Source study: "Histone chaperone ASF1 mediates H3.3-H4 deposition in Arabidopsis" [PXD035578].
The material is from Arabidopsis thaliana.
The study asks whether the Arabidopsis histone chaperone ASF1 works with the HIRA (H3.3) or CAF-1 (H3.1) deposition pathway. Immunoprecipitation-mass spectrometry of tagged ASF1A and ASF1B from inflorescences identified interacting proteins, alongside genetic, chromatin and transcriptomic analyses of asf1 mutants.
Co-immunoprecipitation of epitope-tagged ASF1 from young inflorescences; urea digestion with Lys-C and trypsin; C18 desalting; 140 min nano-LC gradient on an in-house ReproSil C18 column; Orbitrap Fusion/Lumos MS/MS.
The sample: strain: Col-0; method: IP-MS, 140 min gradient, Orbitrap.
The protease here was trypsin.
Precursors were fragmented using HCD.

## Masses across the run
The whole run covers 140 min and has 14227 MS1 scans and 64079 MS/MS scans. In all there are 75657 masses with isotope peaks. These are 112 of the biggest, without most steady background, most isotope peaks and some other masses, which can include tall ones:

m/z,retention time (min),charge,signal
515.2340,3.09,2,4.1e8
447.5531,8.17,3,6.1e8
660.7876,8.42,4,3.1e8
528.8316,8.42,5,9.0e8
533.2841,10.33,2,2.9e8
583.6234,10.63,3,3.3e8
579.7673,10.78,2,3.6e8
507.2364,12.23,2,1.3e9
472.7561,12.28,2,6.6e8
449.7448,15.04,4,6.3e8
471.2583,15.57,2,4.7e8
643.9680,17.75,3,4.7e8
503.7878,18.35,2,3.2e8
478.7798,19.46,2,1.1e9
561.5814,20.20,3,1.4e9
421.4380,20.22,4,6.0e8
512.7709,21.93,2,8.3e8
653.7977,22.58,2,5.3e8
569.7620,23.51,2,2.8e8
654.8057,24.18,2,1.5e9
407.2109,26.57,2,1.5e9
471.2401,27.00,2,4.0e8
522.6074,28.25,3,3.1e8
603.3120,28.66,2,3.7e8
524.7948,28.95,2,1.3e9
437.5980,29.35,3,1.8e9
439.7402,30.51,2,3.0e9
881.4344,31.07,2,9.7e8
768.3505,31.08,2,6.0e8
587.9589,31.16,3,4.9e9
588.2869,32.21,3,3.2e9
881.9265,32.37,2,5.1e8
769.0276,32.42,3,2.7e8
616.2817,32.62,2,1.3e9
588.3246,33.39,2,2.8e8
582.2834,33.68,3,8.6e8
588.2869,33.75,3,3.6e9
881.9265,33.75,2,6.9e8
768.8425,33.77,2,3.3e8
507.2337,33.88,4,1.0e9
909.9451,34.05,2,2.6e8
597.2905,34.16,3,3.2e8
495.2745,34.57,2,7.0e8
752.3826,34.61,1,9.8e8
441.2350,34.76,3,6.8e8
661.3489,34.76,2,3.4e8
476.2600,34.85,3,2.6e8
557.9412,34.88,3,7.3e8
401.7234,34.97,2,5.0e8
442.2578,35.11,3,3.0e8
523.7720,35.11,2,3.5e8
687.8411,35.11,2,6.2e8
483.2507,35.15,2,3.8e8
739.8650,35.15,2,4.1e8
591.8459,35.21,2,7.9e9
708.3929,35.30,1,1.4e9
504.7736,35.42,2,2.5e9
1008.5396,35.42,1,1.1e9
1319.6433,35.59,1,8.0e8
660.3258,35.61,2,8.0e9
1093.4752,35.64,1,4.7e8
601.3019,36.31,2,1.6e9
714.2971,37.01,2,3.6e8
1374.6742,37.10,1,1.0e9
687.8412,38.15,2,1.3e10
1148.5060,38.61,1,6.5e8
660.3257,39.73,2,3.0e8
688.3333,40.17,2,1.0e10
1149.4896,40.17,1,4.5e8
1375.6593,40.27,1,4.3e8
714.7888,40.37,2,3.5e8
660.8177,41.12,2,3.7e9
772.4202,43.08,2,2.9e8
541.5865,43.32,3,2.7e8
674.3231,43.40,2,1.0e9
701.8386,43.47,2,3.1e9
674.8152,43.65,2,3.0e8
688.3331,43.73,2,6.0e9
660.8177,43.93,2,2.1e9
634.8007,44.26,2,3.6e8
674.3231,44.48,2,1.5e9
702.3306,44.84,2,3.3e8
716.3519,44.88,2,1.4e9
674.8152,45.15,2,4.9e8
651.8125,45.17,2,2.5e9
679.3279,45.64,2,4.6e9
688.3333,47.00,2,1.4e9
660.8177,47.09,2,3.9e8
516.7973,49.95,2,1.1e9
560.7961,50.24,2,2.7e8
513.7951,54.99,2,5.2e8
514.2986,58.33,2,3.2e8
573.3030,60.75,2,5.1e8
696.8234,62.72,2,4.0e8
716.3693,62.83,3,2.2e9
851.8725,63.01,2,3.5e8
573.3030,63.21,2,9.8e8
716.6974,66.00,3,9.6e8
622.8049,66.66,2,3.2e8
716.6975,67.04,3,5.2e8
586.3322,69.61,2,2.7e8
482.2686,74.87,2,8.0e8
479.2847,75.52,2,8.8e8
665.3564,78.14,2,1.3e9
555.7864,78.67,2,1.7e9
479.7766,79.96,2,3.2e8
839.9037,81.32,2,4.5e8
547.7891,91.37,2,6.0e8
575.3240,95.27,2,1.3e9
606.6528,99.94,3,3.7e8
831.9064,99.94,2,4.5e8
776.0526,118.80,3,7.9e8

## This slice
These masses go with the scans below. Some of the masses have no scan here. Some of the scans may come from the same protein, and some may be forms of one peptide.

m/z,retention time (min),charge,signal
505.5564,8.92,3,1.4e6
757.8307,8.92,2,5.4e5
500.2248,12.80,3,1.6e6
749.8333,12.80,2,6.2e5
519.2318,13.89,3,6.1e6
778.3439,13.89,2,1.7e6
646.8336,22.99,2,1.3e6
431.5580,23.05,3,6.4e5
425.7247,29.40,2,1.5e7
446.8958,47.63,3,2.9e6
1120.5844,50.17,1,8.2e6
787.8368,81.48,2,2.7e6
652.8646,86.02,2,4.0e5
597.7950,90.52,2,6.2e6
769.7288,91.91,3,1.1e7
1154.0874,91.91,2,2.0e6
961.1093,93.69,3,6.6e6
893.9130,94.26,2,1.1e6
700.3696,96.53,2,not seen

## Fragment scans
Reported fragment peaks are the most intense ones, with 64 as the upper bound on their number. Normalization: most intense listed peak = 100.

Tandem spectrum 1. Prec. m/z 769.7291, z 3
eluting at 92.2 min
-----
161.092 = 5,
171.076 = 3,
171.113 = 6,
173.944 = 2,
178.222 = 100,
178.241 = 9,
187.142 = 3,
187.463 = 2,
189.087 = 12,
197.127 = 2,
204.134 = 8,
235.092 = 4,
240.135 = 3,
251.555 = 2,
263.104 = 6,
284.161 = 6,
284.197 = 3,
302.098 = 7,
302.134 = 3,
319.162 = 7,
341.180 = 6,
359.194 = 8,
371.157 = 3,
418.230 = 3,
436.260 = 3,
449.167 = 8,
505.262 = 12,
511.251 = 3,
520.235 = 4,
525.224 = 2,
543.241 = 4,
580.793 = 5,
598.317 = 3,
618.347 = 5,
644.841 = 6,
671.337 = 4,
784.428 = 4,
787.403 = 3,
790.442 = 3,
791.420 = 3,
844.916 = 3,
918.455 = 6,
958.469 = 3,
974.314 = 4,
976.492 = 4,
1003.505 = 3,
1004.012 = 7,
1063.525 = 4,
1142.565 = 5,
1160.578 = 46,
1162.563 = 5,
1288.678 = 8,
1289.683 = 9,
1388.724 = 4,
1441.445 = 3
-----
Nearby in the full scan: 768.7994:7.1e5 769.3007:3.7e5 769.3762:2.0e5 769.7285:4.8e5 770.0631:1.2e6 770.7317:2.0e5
Identified fragments: 1160.578 y12 | 189.087 b2 | 505.262 y5 | 1289.683 y13 13C | 449.167 internal-FDAD | 359.194 b4 | 1288.678 y13 | 204.134 y2 | 319.162 y3 | 302.098 internal-DAD | 1004.012 y20^2 13C | 171.113 internal-LG | 918.455 y18^2 | 644.841 y13^2 | 284.161 b3-H2O | 341.180 b4-H2O | 263.104 internal-FD | 161.092 a2 | 618.347 y6 | 1142.565 y12-H2O | 580.793 y12^2 | 543.241 internal-PSGETA | 976.492 y10 | 1063.525 y11 | 844.916 y17^2 | 171.076 b2-H2O | 787.403 y16^2 | 1003.505 y20^2 | 418.230 y4 | 284.197 internal-LGI | 371.157 internal-PSGE | 302.134 y3-NH3
Proposed peptide: STLGIFDADVKPSGETAISVDGK [almost certain]
From: Glyceraldehyde-3-phosphate dehydrogenase GAPA1, chloroplastic (GAPA1, P25856)

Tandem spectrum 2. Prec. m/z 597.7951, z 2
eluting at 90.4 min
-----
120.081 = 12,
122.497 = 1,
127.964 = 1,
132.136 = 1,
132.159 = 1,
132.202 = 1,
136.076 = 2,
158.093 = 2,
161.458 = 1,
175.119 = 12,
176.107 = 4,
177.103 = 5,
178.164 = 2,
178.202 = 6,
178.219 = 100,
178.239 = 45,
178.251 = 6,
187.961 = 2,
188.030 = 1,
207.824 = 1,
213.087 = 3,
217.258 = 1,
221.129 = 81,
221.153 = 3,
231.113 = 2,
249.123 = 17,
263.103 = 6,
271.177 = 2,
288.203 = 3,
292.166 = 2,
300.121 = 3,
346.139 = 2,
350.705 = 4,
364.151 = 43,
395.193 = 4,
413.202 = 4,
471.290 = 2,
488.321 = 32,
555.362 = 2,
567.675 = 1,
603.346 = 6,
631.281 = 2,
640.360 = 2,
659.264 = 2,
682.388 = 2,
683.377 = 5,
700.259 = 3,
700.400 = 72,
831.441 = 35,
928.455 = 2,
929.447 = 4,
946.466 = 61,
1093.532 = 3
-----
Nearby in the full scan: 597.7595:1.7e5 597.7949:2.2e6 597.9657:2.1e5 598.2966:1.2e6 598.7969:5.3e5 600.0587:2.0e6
Identified fragments: 221.129 a2 | 700.400 y6 | 946.466 y8 | 364.151 b3 | 831.441 y7 | 488.321 y4 | 249.123 b2 | 175.119 y1 | 120.081 Imm-F | 263.103 internal-FD | 603.346 y5 | 683.377 y6-NH3 | 413.202 internal-PDSL | 350.705 y6^2 | 929.447 y8-NH3 | 300.121 internal-PDS | 288.203 y2 | 1093.532 y9 | 213.087 internal-PD | 928.455 y8-H2O | 682.388 y6-H2O | 471.290 y4-NH3 | 271.177 y2-NH3 | 158.093 y1-NH3 | 346.139 b3-H2O | 231.113 b2-H2O
Proposed peptide: TFDMPDSLIR [almost certain]
From: BAG family molecular chaperone regulator 7 (BAG7, Q9LVA0)

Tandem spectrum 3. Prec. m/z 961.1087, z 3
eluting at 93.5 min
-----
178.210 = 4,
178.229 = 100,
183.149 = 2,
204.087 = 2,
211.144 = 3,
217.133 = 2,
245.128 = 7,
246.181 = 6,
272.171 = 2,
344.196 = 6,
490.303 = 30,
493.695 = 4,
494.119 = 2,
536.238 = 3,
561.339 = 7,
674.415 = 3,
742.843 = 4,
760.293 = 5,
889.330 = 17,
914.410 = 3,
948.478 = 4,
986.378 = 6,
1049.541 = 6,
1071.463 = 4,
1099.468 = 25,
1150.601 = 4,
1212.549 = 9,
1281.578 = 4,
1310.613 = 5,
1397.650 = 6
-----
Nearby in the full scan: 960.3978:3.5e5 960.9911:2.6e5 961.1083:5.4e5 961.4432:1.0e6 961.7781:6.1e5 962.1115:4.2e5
Identified fragments: 490.303 y4 | 1099.468 b10 | 889.330 b8 | 1212.549 b11 | 245.128 internal-PF | 561.339 y5 | 1397.650 y12 | 1049.541 y9 | 986.378 b9 | 246.181 y2 | 344.196 internal-PFV | 760.293 b7 | 1310.613 y11 | 493.695 b9^2 | 742.843 b14^2 | 1281.578 b12-H2O | 1150.601 y10 | 948.478 y17^2 | 674.415 y6 | 211.144 internal-PI | 217.133 internal-PF-CO | 183.149 internal-PI-CO
Proposed peptide: ADAYSHDEPIISNASC(cam)TTNC(cam)LAPFVK [almost certain]
From: Glyceraldehyde-3-phosphate dehydrogenase GAPA1, chloroplastic (GAPA1, P25856)

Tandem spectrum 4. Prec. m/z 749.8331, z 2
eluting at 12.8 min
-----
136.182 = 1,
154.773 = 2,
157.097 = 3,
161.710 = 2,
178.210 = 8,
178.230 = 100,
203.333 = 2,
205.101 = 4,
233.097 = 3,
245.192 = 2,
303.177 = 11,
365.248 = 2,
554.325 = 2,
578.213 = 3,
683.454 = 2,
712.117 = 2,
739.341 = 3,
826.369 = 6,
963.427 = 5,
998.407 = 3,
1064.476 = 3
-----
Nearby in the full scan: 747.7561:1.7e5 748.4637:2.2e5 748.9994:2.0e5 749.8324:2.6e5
Identified fragments: 303.177 y2 | 826.369 y7 | 963.427 y8 | 205.101 a2 | 233.097 b2 | 739.341 y6 | 1064.476 y9
Proposed peptide: TMTTTHSYTGDQR [almost certain]
From: Glyceraldehyde-3-phosphate dehydrogenase GAPA1, chloroplastic (GAPA1, P25856) (or a close relative)

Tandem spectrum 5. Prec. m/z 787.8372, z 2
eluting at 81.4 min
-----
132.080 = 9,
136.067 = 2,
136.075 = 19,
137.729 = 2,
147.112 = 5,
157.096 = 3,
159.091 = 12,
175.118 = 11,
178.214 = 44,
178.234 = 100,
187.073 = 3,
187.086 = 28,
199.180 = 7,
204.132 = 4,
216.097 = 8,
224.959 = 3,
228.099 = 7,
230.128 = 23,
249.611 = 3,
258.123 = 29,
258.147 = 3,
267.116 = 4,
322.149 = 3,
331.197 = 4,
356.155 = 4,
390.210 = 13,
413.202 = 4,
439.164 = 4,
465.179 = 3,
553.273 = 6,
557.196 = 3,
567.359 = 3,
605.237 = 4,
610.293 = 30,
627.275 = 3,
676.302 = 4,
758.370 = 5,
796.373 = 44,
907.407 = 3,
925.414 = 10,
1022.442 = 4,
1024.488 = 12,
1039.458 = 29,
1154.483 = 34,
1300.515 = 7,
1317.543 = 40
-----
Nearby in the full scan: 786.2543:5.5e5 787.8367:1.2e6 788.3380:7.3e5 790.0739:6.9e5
Identified fragments: 796.373 y6 | 1317.543 y10 | 1154.483 y9 | 610.293 y5 | 1039.458 y8 | 258.123 b2 | 230.128 a2 | 136.075 Imm-Y | 390.210 y3 | 159.091 Imm-W | 175.118 y1 | 925.414 y7 | 216.097 internal-SQ | 1300.515 y10-NH3 | 553.273 y4 | 465.179 internal-WYD | 907.407 y7-H2O
Proposed peptide: AWYDNEWGYSQR [almost certain]
From: Glyceraldehyde-3-phosphate dehydrogenase GAPA1, chloroplastic (GAPA1, P25856) (or a close relative)

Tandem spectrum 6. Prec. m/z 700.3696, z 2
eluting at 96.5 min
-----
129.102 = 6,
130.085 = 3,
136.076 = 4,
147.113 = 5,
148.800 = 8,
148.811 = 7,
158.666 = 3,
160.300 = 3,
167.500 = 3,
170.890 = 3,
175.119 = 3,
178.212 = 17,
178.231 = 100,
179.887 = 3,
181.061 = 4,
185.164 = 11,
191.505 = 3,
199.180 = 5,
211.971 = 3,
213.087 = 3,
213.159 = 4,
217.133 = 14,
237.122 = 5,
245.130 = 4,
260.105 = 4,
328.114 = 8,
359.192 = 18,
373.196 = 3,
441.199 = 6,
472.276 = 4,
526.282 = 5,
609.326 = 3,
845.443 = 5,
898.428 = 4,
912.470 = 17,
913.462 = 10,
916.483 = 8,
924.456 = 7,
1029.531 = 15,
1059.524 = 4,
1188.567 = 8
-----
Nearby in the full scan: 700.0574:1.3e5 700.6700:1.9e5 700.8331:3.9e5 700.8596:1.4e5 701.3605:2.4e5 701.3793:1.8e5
Identified fragments: none
Proposed peptide: none found

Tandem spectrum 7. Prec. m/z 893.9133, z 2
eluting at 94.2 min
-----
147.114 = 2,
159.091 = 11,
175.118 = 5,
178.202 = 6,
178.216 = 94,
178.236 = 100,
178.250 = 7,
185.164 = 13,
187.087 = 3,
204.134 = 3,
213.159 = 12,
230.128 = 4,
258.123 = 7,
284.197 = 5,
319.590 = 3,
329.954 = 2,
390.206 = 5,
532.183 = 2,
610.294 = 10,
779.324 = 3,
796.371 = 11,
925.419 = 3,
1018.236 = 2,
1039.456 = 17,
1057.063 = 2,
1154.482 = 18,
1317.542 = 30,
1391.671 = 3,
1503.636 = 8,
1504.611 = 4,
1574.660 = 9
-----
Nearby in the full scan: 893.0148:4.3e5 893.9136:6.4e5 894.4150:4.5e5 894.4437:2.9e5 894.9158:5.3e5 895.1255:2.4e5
Against scan 5, this peptide measures about 212.15 Da heavier. The peaks in common include scan 5's y1, y3, y5, y6, y7, y8, y9 and y10.
Identified fragments: 1317.542 y10 | 1154.482 y9 | 1039.456 y8 | 185.164 a2 | 213.159 b2 | 796.371 y6 | 159.091 Imm-W | 610.294 y5 | 1574.660 y12 | 1503.636 y11 | 175.118 y1 | 284.197 b3 | 390.206 y3 | 925.419 y7 | 779.324 y12-NH3^2
Proposed peptide: VIAWYDNEWGYSQR [almost certain]
From: Glyceraldehyde-3-phosphate dehydrogenase GAPA1, chloroplastic (GAPA1, P25856) (or a close relative)

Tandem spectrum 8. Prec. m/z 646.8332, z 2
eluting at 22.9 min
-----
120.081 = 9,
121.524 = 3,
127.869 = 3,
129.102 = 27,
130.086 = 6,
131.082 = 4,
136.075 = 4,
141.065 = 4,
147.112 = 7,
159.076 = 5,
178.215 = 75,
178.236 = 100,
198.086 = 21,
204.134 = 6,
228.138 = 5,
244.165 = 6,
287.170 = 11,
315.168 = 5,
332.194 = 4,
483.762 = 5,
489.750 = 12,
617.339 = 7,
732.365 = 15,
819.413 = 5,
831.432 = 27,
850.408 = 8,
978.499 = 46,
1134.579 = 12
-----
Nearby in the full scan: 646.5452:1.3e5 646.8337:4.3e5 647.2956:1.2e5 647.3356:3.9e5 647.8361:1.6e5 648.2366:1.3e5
Identified fragments: 978.499 y9 | 831.432 y8 | 129.102 y1-H2O | 198.086 b3-H2O | 732.365 y7 | 489.750 y9^2 | 1134.579 y11 | 287.170 a4 | 120.081 Imm-F | 617.339 y6 | 147.112 y1 | 204.134 y2 | 130.086 y1-NH3 | 315.168 b4 | 159.076 b2 | 332.194 y4 | 141.065 b2-H2O | 131.082 a2
Proposed peptide: GTGVFVDREGAGK [almost certain]
From: Glyceraldehyde-3-phosphate dehydrogenase GAPA1, chloroplastic (GAPA1, P25856)

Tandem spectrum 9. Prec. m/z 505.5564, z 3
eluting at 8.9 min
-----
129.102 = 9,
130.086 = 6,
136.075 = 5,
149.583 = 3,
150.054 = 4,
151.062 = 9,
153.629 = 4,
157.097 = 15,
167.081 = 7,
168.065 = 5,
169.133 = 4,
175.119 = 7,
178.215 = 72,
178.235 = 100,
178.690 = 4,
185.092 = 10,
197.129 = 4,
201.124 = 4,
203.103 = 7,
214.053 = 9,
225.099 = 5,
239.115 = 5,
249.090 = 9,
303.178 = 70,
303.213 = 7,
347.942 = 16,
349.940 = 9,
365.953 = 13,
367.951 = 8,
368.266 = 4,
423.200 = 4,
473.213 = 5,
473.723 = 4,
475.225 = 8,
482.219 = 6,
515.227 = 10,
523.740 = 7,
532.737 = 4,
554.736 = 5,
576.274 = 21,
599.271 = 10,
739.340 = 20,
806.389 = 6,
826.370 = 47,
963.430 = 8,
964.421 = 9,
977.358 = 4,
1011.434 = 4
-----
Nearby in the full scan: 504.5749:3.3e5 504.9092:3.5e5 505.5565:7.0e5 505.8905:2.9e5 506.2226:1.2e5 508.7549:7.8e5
Against scan 4, this peptide measures about 16.00 Da heavier. Shared peaks include scan 4's y2, y6, y7 and y8. Shifted by that mass: that scan's b2 to 249.090.
Identified fragments: 303.178 y2 | 826.370 y7 | 576.274 y5 | 739.340 y6 | 185.092 b2-CH4SO | 249.090 b2 | 963.430 y8 | 475.225 y4 | 523.740 y9-H2O^2 | 175.119 y1 | 482.219 y8^2 | 136.075 Imm-Y | 473.213 y8-H2O^2 | 532.737 y9^2
Proposed peptide: TM(ox)TTTHSYTGDQR [almost certain]
From: Glyceraldehyde-3-phosphate dehydrogenase GAPA1, chloroplastic (GAPA1, P25856) (or a close relative)

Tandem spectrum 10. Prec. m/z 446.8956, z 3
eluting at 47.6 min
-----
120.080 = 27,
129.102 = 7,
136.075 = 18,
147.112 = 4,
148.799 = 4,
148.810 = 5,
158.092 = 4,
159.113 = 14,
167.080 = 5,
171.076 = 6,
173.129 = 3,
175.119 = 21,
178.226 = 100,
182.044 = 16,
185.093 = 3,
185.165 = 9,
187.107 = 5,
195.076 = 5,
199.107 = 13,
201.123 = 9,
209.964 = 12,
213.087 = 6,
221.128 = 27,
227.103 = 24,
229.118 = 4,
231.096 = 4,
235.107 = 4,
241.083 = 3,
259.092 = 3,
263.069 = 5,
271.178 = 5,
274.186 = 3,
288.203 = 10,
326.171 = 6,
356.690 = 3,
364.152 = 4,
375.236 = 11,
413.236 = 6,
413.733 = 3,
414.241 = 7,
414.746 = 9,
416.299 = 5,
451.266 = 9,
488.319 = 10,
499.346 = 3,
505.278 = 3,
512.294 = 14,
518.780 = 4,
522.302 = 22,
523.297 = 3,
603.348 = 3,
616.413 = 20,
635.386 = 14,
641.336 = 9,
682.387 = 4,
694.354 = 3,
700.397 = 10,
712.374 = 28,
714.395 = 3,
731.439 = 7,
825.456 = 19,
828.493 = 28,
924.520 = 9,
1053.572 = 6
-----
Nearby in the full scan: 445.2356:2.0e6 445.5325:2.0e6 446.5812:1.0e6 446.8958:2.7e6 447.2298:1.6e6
Identified fragments: 828.493 y7 | 120.080 Imm-F | 221.128 a2 | 616.413 y5 | 414.746 y7^2 | 731.439 y6 | 129.102 y1-H2O | 416.299 y3 | 364.152 b3 | 147.112 y1
Proposed peptide: TFDM(ox)PDSLIRK [almost certain]
From: BAG family molecular chaperone regulator 7 (BAG7, Q9LVA0)
Likely co-fragmented peptide: VSPEVIAEHTVR [z=3] - 175.119 y1 | 187.107 b2 | 274.186 y2 | 375.236 y3 | 512.294 y4 | 641.336 y5 | 712.374 y6 | 825.456 y7 | 924.520 y8 | 1053.572 y9

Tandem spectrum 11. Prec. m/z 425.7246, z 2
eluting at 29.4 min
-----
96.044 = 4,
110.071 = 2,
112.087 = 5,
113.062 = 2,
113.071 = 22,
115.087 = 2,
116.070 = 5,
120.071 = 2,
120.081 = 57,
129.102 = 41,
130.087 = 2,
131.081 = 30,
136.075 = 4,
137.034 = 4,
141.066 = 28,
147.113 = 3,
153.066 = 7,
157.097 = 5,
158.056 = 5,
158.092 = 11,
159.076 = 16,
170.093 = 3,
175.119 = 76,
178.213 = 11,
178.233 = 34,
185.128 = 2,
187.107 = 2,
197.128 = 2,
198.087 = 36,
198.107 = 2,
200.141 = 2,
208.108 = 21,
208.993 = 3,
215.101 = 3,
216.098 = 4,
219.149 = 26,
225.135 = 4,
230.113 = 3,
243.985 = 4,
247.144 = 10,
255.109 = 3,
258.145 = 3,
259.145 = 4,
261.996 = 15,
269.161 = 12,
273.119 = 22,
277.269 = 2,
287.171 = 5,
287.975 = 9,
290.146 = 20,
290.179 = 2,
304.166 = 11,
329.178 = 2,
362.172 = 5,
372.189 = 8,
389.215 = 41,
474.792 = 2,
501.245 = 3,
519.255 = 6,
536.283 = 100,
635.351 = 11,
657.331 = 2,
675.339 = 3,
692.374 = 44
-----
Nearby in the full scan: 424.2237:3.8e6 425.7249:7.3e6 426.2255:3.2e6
Against scan 8, the neutral mass is about 442.22 Da lighter. The peaks in common include that scan's b2. Moved by the same mass: that scan's y6 to 175.119 (y1 here), y7 to 290.146 (y2 here), y8 to 389.215 (y3 here), y9 to 536.283 (y4 here), y11 to 692.374 (y6 here).
Identified fragments: 536.283 y4 | 175.119 y1 | 120.081 Imm-F | 692.374 y6 | 389.215 y3 | 129.102 internal-GV-CO | 198.087 b3-H2O | 131.081 a2 | 141.066 b2-H2O | 219.149 internal-VF-CO | 273.119 y2-NH3 | 290.146 y2 | 159.076 b2 | 304.166 internal-GVF | 158.092 y1-NH3 | 635.351 y5 | 247.144 internal-VF | 372.189 y3-NH3 | 519.255 y4-NH3 | 112.087 Imm-R-NH3 | 157.097 internal-GV | 362.172 internal-FVD | 216.098 b3 | 215.101 internal-VD | 258.145 internal-TGV | 187.107 internal-VD-CO
Proposed peptide: GTGVFVDR [almost certain]
From: Glyceraldehyde-3-phosphate dehydrogenase GAPA1, chloroplastic (GAPA1, P25856) (or a close relative)

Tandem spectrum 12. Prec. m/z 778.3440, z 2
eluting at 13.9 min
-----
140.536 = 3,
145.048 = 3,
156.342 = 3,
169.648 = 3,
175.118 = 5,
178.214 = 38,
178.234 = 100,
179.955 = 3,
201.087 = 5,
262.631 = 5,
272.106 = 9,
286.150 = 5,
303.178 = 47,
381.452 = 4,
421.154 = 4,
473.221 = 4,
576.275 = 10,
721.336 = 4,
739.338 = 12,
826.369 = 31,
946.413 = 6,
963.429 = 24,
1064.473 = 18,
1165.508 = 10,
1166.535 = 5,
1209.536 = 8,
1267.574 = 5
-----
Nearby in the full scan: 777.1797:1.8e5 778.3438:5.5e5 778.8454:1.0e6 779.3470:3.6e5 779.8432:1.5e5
Against scan 4, the neutral mass is about 57.02 Da heavier. The peaks in common include that scan's y2, y6, y7, y8 and y9.
Identified fragments: 303.178 y2 | 826.369 y7 | 963.429 y8 | 1064.473 y9 | 739.338 y6 | 576.275 y5 | 272.106 b3-H2O | 175.118 y1 | 286.150 y2-NH3
Proposed peptide: GTMTTTHSYTGDQR [almost certain]
From: Glyceraldehyde-3-phosphate dehydrogenase GAPA1, chloroplastic (GAPA1, P25856) (or a close relative)

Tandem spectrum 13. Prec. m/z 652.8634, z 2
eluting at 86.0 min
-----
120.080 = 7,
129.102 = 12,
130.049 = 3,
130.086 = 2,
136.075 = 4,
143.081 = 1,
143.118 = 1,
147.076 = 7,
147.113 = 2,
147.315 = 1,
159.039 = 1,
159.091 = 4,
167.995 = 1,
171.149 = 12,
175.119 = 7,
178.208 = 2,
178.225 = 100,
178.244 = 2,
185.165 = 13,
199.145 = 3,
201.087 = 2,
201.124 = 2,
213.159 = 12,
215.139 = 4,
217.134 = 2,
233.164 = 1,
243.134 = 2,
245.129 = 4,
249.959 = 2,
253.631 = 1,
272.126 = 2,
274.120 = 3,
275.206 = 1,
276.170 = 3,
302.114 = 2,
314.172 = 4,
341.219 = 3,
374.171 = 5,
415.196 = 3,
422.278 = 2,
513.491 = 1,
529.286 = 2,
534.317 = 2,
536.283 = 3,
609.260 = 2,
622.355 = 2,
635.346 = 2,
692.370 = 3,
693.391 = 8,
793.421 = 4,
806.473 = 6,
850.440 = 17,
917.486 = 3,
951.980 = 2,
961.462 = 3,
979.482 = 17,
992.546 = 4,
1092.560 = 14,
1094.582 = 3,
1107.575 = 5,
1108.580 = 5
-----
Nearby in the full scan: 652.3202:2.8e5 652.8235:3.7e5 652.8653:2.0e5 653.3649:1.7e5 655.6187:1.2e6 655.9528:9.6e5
Identified fragments: 979.482 y9 | 850.440 y8 | 1092.560 y10 | 185.165 a2 | 213.159 b2 | 175.119 y1 | 120.080 Imm-F | 793.421 y7 | 961.462 y9-H2O | 692.370 y6 | 536.283 y4 | 635.346 y5
Proposed peptide: IVIEGTGVFVDR [about even] / LVIEGTGVFVDR [about even]
Mass alone cannot separate the I and L versions.
From: Glyceraldehyde-3-phosphate dehydrogenase GAPA1, chloroplastic (GAPA1, P25856) (or a close relative)

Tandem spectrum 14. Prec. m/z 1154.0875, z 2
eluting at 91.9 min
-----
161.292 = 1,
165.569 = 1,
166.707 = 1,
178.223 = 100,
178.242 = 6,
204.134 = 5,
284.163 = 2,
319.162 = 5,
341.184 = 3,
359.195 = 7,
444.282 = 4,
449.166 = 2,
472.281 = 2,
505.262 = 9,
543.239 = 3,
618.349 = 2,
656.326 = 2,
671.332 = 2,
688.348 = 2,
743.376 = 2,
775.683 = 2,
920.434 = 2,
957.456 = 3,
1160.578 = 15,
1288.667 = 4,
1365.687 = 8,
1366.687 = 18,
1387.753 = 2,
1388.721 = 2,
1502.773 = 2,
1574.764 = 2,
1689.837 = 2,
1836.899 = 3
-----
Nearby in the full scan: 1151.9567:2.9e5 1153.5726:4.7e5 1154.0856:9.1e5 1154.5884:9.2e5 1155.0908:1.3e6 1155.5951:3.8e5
Same neutral mass as scan 1, at another charge and at about the same time. Recurring here: that scan's b4, y2, y3, y5, y6, y12 and y13.
Identified fragments: 1160.578 y12 | 505.262 y5 | 359.195 b4 | 204.134 y2 | 319.162 y3 | 1288.667 y13 | 444.282 a5 | 543.239 internal-PSGETA | 341.184 b4-H2O | 1388.721 b14 | 1387.753 y14 | 1689.837 b17 | 284.163 b3-H2O | 449.166 internal-FDAD | 618.349 y6 | 472.281 b5 | 1502.773 y15 | 743.376 y15-NH3^2 | 920.434 b9
Proposed peptide: STLGIFDADVKPSGETAISVDGK [almost certain]
From: Glyceraldehyde-3-phosphate dehydrogenase GAPA1, chloroplastic (GAPA1, P25856)

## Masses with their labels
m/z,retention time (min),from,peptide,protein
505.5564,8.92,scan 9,TM(ox)TTTHSYTGDQR,GAPA1 (or a close relative)
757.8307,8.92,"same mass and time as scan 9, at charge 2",TM(ox)TTTHSYTGDQR,GAPA1 (or a close relative)
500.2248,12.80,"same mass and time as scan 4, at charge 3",TMTTTHSYTGDQR,GAPA1 (or a close relative)
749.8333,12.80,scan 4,TMTTTHSYTGDQR,GAPA1 (or a close relative)
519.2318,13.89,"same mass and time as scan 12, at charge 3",GTMTTTHSYTGDQR,GAPA1 (or a close relative)
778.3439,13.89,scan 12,GTMTTTHSYTGDQR,GAPA1 (or a close relative)
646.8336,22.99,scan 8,GTGVFVDREGAGK,GAPA1
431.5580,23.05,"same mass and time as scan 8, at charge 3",GTGVFVDREGAGK,GAPA1
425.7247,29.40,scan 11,GTGVFVDR,GAPA1 (or a close relative)
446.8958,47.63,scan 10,TFDM(ox)PDSLIRK,BAG7
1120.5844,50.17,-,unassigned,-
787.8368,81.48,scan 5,AWYDNEWGYSQR,GAPA1 (or a close relative)
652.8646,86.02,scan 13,IVIEGTGVFVDR (I or L uncertain),GAPA1 (or a close relative)
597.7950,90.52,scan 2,TFDMPDSLIR,BAG7
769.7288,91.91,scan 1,STLGIFDADVKPSGETAISVDGK,GAPA1
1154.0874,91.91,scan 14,STLGIFDADVKPSGETAISVDGK,GAPA1
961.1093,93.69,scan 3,ADAYSHDEPIISNASC(cam)TTNC(cam)LAPFVK,GAPA1
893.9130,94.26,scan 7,VIAWYDNEWGYSQR,GAPA1 (or a close relative)
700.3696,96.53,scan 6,unassigned,-

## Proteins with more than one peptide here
- Scans 1, 3, 4, 5, 7, 8, 9, 11, 12, 13 and 14: 9 peptides of Glyceraldehyde-3-phosphate dehydrogenase GAPA1, chloroplastic (GAPA1, P25856). These scans cover residues 110-132, 154-170, 198-223, 234-247 and 370-383 of its 396 residues. 6 of the peptides could also come from a close relative.
- Scans 2 and 10: 2 peptides of BAG family molecular chaperone regulator 7 (BAG7, Q9LVA0). These scans cover residues 418-428 of its 446 residues.